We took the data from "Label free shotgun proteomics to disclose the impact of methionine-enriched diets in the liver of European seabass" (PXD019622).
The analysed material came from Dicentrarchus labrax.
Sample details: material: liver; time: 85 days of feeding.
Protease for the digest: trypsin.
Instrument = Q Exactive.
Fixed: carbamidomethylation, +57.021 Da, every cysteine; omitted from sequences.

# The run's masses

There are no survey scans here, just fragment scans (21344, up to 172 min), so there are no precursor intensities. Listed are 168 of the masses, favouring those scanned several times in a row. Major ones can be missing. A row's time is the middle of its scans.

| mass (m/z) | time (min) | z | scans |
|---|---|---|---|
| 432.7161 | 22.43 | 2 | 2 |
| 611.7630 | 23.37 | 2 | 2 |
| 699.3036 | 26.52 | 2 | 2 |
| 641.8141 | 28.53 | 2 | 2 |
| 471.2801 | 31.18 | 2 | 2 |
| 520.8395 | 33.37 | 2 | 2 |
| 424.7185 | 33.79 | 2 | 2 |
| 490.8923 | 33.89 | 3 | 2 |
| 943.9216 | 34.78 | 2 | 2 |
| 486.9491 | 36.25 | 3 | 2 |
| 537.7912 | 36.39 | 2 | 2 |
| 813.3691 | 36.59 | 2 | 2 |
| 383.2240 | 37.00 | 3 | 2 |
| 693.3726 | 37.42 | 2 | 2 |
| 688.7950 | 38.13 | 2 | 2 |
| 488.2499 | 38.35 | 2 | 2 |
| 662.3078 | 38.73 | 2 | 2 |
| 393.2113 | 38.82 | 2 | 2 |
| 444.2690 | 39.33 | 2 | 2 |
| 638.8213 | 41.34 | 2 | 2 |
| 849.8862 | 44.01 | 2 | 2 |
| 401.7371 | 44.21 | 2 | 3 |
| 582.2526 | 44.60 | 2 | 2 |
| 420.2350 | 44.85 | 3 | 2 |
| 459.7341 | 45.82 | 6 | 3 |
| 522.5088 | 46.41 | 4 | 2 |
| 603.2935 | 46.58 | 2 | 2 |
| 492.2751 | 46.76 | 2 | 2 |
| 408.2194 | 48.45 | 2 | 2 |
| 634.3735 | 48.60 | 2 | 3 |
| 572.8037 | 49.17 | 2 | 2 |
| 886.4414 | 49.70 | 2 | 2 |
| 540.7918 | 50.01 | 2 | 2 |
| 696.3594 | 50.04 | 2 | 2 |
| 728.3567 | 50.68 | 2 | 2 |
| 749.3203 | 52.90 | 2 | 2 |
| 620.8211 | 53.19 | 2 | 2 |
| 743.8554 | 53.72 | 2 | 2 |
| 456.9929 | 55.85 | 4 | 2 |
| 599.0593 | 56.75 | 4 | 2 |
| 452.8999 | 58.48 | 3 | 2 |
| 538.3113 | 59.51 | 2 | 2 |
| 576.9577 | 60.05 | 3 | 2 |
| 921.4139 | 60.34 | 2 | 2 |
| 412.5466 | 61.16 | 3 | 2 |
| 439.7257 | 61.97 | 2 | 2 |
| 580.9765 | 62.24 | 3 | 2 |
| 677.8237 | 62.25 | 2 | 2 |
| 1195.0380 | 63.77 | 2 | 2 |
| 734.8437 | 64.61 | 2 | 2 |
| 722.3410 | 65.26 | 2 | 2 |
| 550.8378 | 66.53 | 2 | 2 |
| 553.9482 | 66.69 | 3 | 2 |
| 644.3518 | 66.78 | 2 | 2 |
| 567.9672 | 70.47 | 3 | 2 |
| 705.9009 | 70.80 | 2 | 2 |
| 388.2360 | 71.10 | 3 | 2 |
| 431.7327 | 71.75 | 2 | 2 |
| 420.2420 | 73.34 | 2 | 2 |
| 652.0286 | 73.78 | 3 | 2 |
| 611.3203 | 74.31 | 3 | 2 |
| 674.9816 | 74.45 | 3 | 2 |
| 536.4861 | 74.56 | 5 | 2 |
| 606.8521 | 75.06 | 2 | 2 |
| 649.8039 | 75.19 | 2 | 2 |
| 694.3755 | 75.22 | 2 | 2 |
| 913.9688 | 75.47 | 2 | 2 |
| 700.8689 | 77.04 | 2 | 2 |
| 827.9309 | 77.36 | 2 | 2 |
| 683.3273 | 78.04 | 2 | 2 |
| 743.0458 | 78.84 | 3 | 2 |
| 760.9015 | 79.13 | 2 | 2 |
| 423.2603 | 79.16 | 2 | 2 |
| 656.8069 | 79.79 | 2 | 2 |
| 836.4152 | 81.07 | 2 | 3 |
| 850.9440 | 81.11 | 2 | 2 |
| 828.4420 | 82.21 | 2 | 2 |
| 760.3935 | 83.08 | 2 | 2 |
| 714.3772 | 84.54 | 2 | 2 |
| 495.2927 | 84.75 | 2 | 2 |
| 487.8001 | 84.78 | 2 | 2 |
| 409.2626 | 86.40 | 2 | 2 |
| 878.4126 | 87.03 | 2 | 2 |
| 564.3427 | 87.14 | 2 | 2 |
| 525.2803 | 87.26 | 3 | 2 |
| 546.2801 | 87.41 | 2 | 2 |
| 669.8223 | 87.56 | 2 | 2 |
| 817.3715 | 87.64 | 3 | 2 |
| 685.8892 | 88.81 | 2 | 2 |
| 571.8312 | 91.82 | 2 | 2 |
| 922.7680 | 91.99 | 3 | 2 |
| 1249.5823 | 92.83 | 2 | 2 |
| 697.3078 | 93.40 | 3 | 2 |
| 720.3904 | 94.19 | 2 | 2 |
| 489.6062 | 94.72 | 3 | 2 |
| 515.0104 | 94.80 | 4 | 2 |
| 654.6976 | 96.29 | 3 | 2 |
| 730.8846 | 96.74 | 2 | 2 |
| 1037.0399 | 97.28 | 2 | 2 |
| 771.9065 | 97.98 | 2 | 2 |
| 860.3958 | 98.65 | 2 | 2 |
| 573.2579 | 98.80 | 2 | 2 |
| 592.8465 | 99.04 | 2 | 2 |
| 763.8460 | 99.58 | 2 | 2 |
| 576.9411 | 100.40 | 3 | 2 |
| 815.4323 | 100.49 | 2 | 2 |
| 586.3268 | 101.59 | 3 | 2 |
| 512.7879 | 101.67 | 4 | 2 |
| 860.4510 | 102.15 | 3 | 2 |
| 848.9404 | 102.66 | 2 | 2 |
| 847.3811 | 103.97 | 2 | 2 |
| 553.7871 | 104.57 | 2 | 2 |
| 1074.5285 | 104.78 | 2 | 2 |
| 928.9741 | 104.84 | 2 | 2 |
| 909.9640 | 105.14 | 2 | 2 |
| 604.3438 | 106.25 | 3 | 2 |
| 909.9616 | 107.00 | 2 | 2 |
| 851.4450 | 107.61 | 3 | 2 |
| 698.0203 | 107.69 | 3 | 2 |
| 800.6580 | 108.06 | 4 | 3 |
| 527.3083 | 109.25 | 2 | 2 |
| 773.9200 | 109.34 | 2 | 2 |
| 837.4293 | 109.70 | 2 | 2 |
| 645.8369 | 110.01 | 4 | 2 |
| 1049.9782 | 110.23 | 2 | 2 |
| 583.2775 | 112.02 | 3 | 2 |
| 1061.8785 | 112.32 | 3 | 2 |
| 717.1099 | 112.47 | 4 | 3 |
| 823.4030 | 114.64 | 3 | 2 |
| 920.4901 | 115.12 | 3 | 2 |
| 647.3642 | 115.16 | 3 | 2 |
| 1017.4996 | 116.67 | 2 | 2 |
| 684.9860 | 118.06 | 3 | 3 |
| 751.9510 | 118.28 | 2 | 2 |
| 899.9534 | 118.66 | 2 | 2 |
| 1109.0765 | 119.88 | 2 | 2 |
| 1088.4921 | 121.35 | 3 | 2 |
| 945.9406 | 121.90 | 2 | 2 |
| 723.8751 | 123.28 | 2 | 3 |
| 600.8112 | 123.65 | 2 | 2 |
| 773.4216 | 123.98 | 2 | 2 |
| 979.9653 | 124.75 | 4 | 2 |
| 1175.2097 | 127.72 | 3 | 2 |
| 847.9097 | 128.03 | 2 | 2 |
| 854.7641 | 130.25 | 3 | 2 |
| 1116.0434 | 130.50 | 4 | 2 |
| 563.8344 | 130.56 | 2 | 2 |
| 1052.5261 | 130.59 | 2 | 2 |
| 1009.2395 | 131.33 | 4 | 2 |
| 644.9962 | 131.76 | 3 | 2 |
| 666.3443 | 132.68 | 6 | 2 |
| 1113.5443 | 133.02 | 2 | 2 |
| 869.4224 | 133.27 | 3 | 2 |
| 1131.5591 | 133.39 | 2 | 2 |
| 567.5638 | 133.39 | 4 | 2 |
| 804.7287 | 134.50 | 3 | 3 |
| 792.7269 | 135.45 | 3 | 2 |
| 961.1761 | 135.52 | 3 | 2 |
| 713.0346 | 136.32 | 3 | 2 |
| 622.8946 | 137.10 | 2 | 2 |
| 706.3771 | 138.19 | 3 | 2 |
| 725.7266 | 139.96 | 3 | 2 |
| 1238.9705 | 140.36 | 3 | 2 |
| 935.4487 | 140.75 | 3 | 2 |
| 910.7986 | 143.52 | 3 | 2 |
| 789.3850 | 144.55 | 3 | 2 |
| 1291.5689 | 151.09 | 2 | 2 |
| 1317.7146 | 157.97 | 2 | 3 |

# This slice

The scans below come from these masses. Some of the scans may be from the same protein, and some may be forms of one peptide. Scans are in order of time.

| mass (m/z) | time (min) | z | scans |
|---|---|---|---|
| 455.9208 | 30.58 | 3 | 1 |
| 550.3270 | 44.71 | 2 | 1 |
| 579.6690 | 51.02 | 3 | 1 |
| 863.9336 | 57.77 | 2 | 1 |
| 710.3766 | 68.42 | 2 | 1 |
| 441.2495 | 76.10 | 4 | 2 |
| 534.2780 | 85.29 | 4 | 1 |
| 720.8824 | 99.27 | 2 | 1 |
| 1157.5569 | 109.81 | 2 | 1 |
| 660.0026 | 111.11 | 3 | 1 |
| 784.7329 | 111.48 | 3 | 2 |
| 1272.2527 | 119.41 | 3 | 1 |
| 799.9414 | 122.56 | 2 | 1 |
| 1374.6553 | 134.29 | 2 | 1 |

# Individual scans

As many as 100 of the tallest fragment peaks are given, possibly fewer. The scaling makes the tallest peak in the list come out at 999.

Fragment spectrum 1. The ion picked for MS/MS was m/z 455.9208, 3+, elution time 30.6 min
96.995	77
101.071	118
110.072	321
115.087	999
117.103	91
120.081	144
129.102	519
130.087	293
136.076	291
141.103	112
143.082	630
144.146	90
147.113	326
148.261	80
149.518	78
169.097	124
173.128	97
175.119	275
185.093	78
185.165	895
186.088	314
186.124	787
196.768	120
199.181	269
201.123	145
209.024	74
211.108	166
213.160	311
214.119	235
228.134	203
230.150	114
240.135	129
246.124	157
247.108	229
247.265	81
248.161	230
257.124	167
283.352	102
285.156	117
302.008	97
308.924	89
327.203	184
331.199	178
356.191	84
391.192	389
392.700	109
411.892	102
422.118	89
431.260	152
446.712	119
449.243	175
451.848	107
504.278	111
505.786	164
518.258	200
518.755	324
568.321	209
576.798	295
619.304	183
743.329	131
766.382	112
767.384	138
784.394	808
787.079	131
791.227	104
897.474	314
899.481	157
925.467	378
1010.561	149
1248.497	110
Fragment assignments: y1 +K 147.113, y4 +GQV 431.260, y5 +H 568.321, y7 +SE 784.394, y7^2+ 392.700, y8 +L 897.474, y8^2+ 449.243, y9 +L 1010.561, y9^2+ 505.786, b2 +AA 143.082, b3 +N 257.124, b4 +V 356.191, y1-18 129.102, y1-17 130.087, y7-18 766.382, a2 115.087, int(ANV) 285.156, int(NVL) 327.203, Q immonium 101.071, H immonium 110.072
Candidates:
1. AANVLLSEHGQVK | 99%
Source protein: non-specific serine/threonine protein kinase (stk26, A0A8C4EM00)

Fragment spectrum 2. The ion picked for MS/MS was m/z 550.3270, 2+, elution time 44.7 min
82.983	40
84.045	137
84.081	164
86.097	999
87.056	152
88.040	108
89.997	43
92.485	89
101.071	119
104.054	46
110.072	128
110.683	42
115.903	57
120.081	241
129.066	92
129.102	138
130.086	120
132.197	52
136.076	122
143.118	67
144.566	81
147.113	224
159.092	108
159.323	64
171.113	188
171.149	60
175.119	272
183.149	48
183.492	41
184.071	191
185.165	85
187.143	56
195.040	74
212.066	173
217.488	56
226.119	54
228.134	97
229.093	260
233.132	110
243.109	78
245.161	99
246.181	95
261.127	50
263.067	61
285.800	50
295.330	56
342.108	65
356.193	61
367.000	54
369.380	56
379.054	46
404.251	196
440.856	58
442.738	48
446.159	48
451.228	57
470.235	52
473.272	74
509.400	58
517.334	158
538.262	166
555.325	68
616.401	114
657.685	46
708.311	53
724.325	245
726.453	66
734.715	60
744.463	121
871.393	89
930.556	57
Fragment assignments: y1 +K 147.113, y2 +V 246.181, y4 +SA 404.251, y5 +I 517.334, y6 +V 616.401, y7 +Q 744.463, b2 +LG 171.113, b3 +G 228.134, b4 +Q 356.193, y1-18 129.102, y1-17 130.086, y7-18 726.453, a2 143.118, int(GGQ) 243.109, Q-17 immonium 84.045, K-17 immonium 84.081, L/I immonium 86.097, Q immonium 101.071
Candidates:
1. LGGQQVISAVK | 99%
Source protein: Glucocorticoid receptor (LOC127364656, A0A8C4GKP9)

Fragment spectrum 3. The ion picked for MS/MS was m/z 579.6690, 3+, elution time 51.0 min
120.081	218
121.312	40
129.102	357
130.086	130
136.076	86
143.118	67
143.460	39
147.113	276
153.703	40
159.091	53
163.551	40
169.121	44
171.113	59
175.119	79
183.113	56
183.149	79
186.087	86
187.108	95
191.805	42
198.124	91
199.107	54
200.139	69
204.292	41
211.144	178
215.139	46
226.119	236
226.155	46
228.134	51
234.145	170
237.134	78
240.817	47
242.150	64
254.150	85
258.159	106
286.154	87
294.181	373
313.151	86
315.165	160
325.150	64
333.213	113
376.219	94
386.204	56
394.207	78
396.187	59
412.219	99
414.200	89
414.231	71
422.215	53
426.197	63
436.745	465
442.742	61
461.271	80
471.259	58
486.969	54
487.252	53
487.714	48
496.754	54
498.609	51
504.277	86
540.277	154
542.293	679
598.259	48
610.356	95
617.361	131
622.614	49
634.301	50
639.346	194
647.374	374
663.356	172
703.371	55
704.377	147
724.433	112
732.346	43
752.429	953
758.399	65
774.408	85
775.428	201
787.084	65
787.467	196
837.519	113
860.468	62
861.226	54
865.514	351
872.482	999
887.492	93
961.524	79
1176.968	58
Fragment assignments: y1 +K 147.113, y2 +S 234.145, y3 +V 333.213, y4 +Q 461.271, y6 +SV 647.374, y7 +Q 775.428, y8 +P 872.482, y8^2+ 436.745, b2 +KP 226.155, b5 +SSA 471.259, b6 +A 542.293, b7 +P 639.346, b8 +L 752.429, b9 +L 865.514, y1-18 129.102, y1-17 130.086, y7-17 758.399, a8 724.433, a9 837.519, int(PL-28) 183.149, int(SV) 187.108, int(PQ-28) 198.124, int(VQ-28) 200.139, int(PL) 211.144, int(PQ) 226.119, int(VQ) 228.134, int(PQS) 313.151, int(QSV) 315.165, int(PQSV) 412.219, int(PSSAA) 414.200, int(SVQV) 414.231, int(PQSVQ) 540.277
Candidates:
1. KPSSAAPLLPQSVQVSK | 99%
Source protein: Ubiquinol-cytochrome c reductase core protein 2a (LOC127356605, A0A8C4GW69)

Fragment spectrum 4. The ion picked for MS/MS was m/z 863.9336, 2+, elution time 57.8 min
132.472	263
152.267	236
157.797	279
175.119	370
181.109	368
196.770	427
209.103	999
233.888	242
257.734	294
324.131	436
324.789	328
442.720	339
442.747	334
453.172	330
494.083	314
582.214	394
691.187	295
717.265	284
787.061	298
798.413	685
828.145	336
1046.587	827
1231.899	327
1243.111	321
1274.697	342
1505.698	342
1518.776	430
Fragment assignments: y10 1046.587, y12 +EV 1274.697, y14 +DE 1518.776, b2 +AH 209.103, b3 +D 324.131, b4 +E 453.172, b5 +E 582.214, a2 181.109
Candidates:
1. AHDEEVSGLNLSSQIK | 90%
Source protein: Periodic tryptophan protein 1 homolog (pwp1, A0A8P4K5F5)

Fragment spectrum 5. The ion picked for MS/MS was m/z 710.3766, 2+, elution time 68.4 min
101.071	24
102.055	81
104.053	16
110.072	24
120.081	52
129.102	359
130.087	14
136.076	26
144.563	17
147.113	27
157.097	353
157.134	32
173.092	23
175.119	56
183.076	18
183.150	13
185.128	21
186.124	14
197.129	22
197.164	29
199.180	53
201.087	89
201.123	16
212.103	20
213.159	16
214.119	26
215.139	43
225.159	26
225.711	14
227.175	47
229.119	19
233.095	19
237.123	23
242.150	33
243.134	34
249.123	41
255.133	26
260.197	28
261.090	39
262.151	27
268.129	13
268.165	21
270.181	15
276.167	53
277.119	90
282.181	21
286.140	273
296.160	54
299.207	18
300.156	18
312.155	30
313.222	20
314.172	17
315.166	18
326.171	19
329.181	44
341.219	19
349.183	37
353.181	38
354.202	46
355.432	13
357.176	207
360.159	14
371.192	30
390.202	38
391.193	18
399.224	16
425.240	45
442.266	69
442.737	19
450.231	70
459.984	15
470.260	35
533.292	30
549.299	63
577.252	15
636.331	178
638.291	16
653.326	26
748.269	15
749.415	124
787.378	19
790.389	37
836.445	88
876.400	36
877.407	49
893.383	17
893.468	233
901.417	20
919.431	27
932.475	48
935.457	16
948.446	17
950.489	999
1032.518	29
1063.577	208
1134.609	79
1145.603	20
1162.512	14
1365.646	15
Fragment assignments: y1 +R 175.119, y2 +S 262.151, y3 +S 349.183, y4 +T 450.231, y5 +V 549.299, y6 +S 636.331, y7 +L 749.415, y8 +S 836.445, y9 +G 893.468, y10 +G 950.489, y11 +L 1063.577, y12 +A 1134.609, b2 +GV 157.097, b3 +E 286.140, b4 +A 357.176, b5 +L 470.260, y10-18 932.475, b3-18 268.129, b8-18 653.326, a2 129.102, a4 329.181, a5 442.266, int(AL-28) 157.134, int(EA-28) 173.092, int(EA-18) 183.076, int(AL) 185.128, int(EA) 201.087, int(SL) 201.123, int(VE) 229.119, int(ALG) 242.150, int(EAL-18) 296.160, int(VEA) 300.156, int(EAL) 314.172, int(LGGS) 315.166, int(EALG) 371.192, E immonium 102.055
Candidates:
1. GVEALGGSLSVTSSR | 99%
Source protein: Ubiquinol-cytochrome c reductase core protein 2a (LOC127356605, A0A8C4GW69)
Probable second peptide in the scan: FELLEGDDKDLK/2 at m/z 711.36, with y1 147.113, y2 260.197, b2 277.119, b3 390.202, y7 790.389, y8 919.431, y9 1032.518, y10 1145.603

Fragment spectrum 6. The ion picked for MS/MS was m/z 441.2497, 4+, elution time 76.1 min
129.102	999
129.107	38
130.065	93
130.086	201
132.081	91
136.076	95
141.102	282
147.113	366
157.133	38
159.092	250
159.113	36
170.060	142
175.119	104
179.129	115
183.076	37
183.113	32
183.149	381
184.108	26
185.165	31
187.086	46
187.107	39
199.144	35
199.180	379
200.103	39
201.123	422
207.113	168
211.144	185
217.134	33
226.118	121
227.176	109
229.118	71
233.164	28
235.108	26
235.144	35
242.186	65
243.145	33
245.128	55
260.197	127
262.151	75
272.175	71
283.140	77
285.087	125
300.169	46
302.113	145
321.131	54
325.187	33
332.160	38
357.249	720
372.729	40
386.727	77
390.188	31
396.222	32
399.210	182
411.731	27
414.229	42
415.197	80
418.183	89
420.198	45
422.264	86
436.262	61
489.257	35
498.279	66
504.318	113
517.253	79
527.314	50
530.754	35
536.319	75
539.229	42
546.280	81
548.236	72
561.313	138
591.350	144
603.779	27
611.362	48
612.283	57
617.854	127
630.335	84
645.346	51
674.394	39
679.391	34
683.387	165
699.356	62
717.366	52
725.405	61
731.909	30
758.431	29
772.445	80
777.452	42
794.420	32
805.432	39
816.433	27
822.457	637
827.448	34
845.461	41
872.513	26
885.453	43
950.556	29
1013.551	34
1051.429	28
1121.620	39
Fragment assignments: y1 +R 175.119, y2 +S 262.151, y3 +H 399.210, y4 +V 498.279, y5 +L 611.362, y6 +N 725.405, y7 +P 822.457, y7^2+ 411.731, y8 +K 950.556, y10 +GN 1121.620, y10^2+ 561.313, y11^2+ +L 617.854, y12^2+ +I 674.394, y13^2+ +D 731.909, b2 +IW 300.169, b3 +D 415.197, y7-17 805.432, y14-17^2+ 816.433, a2 272.175, int(PNL) 325.187, W immonium 159.092
Candidates:
1. IWDILGNKPNLVHSR | 98%
Source protein: Periodic tryptophan protein 1 homolog (pwp1, A0A8P4K5F5)

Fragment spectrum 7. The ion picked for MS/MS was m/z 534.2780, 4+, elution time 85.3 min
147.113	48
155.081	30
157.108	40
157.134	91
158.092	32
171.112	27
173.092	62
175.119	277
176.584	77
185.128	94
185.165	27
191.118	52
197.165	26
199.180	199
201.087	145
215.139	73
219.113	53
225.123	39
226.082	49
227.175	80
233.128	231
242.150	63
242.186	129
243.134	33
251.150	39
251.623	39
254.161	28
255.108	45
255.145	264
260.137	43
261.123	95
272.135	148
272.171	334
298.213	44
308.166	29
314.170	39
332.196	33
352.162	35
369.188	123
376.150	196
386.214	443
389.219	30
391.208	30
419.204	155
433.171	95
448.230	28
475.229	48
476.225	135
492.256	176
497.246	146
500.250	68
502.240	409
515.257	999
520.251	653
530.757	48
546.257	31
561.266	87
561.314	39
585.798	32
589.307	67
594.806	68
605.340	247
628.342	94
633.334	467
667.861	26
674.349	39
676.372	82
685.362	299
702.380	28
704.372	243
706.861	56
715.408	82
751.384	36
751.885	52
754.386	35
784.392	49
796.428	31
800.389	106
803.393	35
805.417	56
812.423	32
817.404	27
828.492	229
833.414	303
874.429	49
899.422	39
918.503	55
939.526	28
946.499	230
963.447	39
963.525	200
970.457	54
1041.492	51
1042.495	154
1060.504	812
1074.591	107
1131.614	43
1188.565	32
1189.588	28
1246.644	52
Fragment assignments: y1 +R 175.119, y2 +P 272.171, y3 +N 386.214, y4 +E 515.257, y5 +L 628.342, y6 +G 685.362, y7 +D 800.389, y8 +Y 963.447, y9 +P 1060.504, y9^2+ 530.757, y10^2+ +K 594.806, y13^2+ +AEL 751.384, b2 +RD 272.135, b3 +F 419.204, b4 +T 520.251, b5 +L 633.334, b6 +A 704.372, b7 +E 833.414, b8 +L 946.499, b9 +K 1074.591, b11^2+ +PY 667.861, y1-18 157.108, y1-17 158.092, y2-18 254.161, y2-17 255.145, y3-17 369.188, y4-18 497.246, y9-18 1042.495, y10-18^2+ 585.798, y12-18^2+ 706.861, b2-17 255.108, b4-18 502.240, b4-18^2+ 251.623, b5-18^2+ 308.166, a3 391.208, a4 492.256, a5 605.340, a6 676.372, a7 805.417, a8 918.503, int(LA-28) 157.134, int(GL) 171.112, int(AE-28) 173.092, int(LA) 185.128, int(AE) 201.087, int(TL) 215.139, int(EL-18) 225.123, int(PY-28) 233.128, int(LK) 242.186, int(EL) 243.134, int(PY) 261.123, int(LAE) 314.170, int(PYD) 376.150, int(KPY) 389.219, int(PYDG) 433.171, int(PYDGL) 546.257, y13^2+ iso1 751.885
Candidates:
1. RDFTLAELKPYDGLENPR | 99%
Source protein: Membrane-associated progesterone receptor component 1 (pgrmc1, A0A8P4KEQ8)

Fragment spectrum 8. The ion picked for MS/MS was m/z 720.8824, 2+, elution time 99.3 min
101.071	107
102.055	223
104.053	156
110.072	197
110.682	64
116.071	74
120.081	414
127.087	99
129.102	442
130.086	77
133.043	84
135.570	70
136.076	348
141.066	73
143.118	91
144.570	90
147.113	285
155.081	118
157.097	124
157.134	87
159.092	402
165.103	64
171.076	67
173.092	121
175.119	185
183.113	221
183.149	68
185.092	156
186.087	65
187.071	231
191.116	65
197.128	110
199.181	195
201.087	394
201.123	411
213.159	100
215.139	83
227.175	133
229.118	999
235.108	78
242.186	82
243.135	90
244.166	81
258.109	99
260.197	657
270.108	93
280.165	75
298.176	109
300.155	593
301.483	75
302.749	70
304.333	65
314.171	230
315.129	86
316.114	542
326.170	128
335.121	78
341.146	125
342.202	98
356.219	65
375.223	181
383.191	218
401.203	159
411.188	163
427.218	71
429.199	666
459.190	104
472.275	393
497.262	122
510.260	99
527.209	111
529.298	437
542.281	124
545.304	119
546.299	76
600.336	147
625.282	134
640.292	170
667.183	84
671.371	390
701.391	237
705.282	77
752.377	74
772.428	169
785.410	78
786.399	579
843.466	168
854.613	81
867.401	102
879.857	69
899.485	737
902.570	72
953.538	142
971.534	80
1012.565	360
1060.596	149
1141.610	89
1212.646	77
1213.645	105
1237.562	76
Fragment assignments: none made
Candidates: unidentified

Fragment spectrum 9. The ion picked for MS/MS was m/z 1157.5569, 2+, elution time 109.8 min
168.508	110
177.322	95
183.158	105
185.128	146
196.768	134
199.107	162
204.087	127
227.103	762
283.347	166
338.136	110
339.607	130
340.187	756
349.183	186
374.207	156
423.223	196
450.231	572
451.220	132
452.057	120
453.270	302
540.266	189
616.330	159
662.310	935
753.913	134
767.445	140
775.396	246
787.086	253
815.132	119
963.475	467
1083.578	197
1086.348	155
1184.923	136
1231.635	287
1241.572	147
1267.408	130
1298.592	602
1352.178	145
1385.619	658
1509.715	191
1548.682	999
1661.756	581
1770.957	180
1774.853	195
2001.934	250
Fragment assignments: y3 +SSR 349.183, y4 +T 450.231, y6 +PD 662.310, y7 +L 775.396, y9 +ST 963.475, y11 +YD 1241.572, y12 +G 1298.592, y13 +S 1385.619, y14 +Y 1548.682, y15 +I 1661.756, y16 +I 1774.853, b2 +AI 185.128, b5 +EPE 540.266, int(EP-28) 199.107, int(EP) 227.103, int(IEP) 340.187, int(PEII) 453.270, int(PEIIY) 616.330
Candidates:
1. AIEPEIIYSGYDSTLPDTSSR | 99%
Source protein: Glucocorticoid receptor (LOC127364656, A0A8C4GKP9)

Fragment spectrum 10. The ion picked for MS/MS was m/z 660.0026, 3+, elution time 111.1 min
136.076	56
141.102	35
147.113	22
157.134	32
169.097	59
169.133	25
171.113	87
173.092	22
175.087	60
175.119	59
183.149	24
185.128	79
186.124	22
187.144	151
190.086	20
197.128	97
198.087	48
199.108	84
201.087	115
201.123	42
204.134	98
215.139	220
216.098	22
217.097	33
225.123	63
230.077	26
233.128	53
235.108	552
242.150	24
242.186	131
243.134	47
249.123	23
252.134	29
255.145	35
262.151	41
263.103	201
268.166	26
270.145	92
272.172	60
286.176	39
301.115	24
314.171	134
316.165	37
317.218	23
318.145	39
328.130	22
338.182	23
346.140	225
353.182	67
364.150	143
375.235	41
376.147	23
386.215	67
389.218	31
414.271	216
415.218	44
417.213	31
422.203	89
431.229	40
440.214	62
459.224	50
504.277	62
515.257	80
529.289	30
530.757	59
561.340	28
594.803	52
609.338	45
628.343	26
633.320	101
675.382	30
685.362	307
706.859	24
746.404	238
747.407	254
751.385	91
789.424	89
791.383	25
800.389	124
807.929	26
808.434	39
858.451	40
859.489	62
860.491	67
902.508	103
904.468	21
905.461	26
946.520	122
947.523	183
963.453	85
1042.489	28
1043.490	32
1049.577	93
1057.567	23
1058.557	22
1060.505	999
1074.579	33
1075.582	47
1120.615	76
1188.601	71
Compared with scan 7, this peptide measures about 156.10 Da lighter. Recurring here: scan 7's y5, y6, y7, y8, y9, y9^2+, y10^2+ and y13^2+. Shifted by that mass: scan 7's b3 to 263.103 (b2 here), b4 to 364.150 (b3 here).
Fragment assignments: y1 +R 175.119, y2 +P 272.172, y3 +N 386.215, y4 +E 515.257, y5 +L 628.343, y6 +G 685.362, y7 +D 800.389, y8 +Y 963.453, y9 +P 1060.505, y9^2+ 530.757, y10 +K 1188.601, y10^2+ 594.803, y13^2+ +AEL 751.385, y14^2+ +L 807.929, y15^2+ +T 858.451, b2 +DF 263.103, b3 +T 364.150, y2-17 255.145, y9-18 1042.489, y12-18^2+ 706.859, b3-18 346.140, b4-18 459.224, a2 235.108, int(LA-28) 157.134, int(GL) 171.113, int(AE-28) 173.092, int(LA) 185.128, int(TL-28) 187.144, int(TL-18) 197.128, int(AE) 201.087, int(TL) 215.139, int(EL-18) 225.123, int(LK) 242.186, int(EL) 243.134, int(FT) 249.123, int(TLA-18) 268.166, int(TLA) 286.176, int(LAE) 314.171, int(PYD) 376.147, int(KPY) 389.218, int(TLAE) 415.218, Y immonium 136.076, y14^2+ iso1 808.434, y9-18 iso1 1043.490
Candidates:
1. DFTLAELKPYDGLENPR | 99%
Source protein: Membrane-associated progesterone receptor component 1 (pgrmc1, A0A8P4KEQ8)

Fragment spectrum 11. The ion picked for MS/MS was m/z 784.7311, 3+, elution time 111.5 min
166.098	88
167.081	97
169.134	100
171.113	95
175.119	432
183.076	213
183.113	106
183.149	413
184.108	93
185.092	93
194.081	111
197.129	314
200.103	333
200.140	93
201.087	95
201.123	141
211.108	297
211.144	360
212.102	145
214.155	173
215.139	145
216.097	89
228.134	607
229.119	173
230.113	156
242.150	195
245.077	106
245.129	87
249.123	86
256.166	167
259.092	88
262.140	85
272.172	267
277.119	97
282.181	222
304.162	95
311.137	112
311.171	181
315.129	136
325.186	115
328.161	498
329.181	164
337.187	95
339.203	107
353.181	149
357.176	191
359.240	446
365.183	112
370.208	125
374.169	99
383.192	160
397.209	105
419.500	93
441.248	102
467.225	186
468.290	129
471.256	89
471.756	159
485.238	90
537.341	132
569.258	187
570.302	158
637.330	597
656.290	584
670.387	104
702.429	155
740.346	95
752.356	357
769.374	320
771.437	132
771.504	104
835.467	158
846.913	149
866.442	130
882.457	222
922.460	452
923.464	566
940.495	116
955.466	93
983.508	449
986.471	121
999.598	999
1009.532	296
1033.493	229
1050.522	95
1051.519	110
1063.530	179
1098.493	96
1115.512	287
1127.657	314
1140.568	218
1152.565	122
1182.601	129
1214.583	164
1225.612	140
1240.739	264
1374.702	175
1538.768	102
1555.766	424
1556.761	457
Fragment assignments: y2 +DK 262.140, y5 +GSY 569.258, y6 +S 656.290, y7 +I 769.374, y8 +L 882.457, y9 +T 983.508, y11 +AQ 1182.601, y14 +PFE 1555.766, y15^2+ +H 846.913, b2 +VQ 228.134, b3 +T 329.181, b2-17 211.108, b3-18 311.171, a2 200.140, int(PFE) 374.169, y14 iso1 1556.761
Candidates:
1. VQTLAFHPFEAQTLISGSYDK | 99%
Source protein: Periodic tryptophan protein 1 homolog (pwp1, A0A8P4K5F5)

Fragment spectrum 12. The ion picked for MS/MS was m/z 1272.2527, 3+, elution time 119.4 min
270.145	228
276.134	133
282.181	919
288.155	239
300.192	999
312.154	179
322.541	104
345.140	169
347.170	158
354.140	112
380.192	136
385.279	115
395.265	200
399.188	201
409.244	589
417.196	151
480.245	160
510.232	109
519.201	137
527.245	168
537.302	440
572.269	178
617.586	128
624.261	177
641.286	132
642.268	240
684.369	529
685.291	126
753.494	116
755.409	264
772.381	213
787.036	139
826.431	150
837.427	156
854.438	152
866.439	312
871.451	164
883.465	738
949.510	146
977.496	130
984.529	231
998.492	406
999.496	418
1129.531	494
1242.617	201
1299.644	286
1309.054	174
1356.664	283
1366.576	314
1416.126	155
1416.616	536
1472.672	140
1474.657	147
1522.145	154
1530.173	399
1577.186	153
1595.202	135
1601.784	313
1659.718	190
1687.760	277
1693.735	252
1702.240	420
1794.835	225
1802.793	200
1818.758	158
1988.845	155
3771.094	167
Fragment assignments: y3 +YVK 409.244, y4 +Q 537.302, y5 +F 684.369, y6 +A 755.409, y7 +Q 883.465, y8 +D 998.492, y9 +M 1129.531, y10 +L 1242.617, y11 +G 1299.644, y12 +G 1356.664, y15 +GCN 1687.760, y23^2+ 1309.054, y24^2+ +D 1366.576, y25^2+ +V 1416.126, y26^2+ +L 1472.672, b3 +LVS 300.192, b8 871.451, b9 +L 984.529, b14 1601.784, y7-17 866.439, b3-18 282.181, b4-18 395.265, b8-17 854.438, b28-17^2+ 1522.145, int(SLS-18) 270.145, int(FQ) 276.134, int(SLS) 288.155, int(SEQ) 345.140, int(QAF) 347.170, int(SLSE) 417.196, int(AFQY) 510.232, int(DCSR) 519.201, y8 iso1 999.496
Candidates:
1. LVSLSEQNLVDCSRPEGNEGCNGGLMDQAFQYVK | 99%
Source protein: Cathepsin La (A0A8C4NVS4)

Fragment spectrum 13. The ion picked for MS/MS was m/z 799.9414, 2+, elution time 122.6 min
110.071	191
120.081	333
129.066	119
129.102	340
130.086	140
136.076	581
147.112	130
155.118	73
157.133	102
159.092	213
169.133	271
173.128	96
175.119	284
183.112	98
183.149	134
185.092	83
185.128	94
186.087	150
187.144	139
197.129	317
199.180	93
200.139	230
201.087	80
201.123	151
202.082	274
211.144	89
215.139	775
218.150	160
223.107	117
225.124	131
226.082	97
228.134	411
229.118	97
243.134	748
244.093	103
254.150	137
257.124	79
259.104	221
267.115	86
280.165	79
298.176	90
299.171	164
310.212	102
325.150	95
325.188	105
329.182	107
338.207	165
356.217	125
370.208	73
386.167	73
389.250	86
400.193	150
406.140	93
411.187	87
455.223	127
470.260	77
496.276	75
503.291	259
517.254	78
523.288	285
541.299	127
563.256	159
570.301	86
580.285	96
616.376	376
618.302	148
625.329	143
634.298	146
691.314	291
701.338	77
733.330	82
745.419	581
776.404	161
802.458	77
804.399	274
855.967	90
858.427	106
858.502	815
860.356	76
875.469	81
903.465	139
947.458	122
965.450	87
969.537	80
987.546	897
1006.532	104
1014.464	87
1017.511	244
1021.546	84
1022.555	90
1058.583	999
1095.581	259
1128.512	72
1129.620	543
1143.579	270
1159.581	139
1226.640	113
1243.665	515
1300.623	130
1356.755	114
Fragment assignments: y1 +R 175.119, y3 +TL 389.250, y4 +N 503.291, y5 +L 616.376, y6 +E 745.419, y7 +L 858.502, y8 +E 987.546, y9 +A 1058.583, y10 +A 1129.620, y11 +N 1243.665, y12 +L 1356.755, b2 +EL 243.134, b3 +L 356.217, b4 +N 470.260, b5 +A 541.299, y8-18 969.537, y11-17 1226.640, b2-18 225.124, b3-18 338.207, b5-18 523.288, a2 215.139, int(NA) 186.087, int(LN-28) 200.139, int(AE) 201.087, int(LN) 228.134, int(NAA) 257.124, int(LNA) 299.171, int(LNT) 329.182, int(LNAA) 370.208, int(NAAE) 386.167
Candidates:
1. ELLNAAELELNTLR | 99%
Source protein: Nucleoprotein TPR (tprb, A0A8C4IXG9)

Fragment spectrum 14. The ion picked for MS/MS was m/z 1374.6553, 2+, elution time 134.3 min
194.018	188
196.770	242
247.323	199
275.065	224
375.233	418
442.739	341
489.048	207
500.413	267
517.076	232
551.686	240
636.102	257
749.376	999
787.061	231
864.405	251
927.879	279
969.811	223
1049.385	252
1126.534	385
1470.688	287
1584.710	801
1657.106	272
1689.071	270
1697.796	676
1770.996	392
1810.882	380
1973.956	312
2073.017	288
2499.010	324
Fragment assignments: y3 +VTR 375.233, y7 749.376, y8 +D 864.405, y10 +YV 1126.534, y15 1584.710, y16 +I 1697.796, y17 +L 1810.882, y18 +Y 1973.956, y19 +V 2073.017
Candidates:
1. TLSMNEVYLIDSGAQYVDGTTDVTR | 90%
Source protein: Xaa-Pro aminopeptidase 1 (xpnpep1, A0A8C4GF36)

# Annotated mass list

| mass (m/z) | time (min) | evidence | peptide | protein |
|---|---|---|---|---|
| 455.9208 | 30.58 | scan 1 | AANVLLSEHGQVK | stk26 |
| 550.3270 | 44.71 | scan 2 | LGGQQVISAVK | Glucocorticoid receptor (A0A8C4GKP9) |
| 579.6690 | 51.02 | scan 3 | KPSSAAPLLPQSVQVSK | Ubiquinol-cytochrome c reductase core protein 2a (A0A8C4GW69) |
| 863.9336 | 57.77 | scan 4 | AHDEEVSGLNLSSQIK | pwp1 |
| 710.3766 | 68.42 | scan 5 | GVEALGGSLSVTSSR | Ubiquinol-cytochrome c reductase core protein 2a (A0A8C4GW69) |
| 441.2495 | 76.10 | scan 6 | IWDILGNKPNLVHSR | pwp1 |
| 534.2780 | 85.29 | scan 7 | RDFTLAELKPYDGLENPR | pgrmc1 |
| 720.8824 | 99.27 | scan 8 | not assigned | - |
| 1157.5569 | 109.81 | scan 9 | AIEPEIIYSGYDSTLPDTSSR | Glucocorticoid receptor (A0A8C4GKP9) |
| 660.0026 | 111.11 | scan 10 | DFTLAELKPYDGLENPR | pgrmc1 |
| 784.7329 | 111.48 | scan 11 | VQTLAFHPFEAQTLISGSYDK | pwp1 |
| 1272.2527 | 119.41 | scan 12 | LVSLSEQNLVDCSRPEGNEGCNGGLMDQAFQYVK | Cathepsin La (A0A8C4NVS4) |
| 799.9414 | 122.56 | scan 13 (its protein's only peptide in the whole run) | ELLNAAELELNTLR | tprb (rests on one peptide) |
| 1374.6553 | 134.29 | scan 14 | TLSMNEVYLIDSGAQYVDGTTDVTR | xpnpep1 |

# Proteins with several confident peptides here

- Scans 2 and 9: 2 peptides of Glucocorticoid receptor (LOC127364656, A0A8C4GKP9). These scans cover residues 567-587 and 595-605 of its 806 residues.
- Scans 3 and 5: 2 peptides of Ubiquinol-cytochrome c reductase core protein 2a (LOC127356605, A0A8C4GW69). These scans cover residues 32-48 and 108-122 of its 473 residues.
- Scans 4, 6 and 11: 3 peptides of Periodic tryptophan protein 1 homolog (pwp1, A0A8P4K5F5). These scans cover residues 297-317, 378-393 and 407-421 of its 491 residues.
- Scans 7 and 10: 2 peptides of Membrane-associated progesterone receptor component 1 (pgrmc1, A0A8P4KEQ8). These scans cover residues 60-77 of its 181 residues.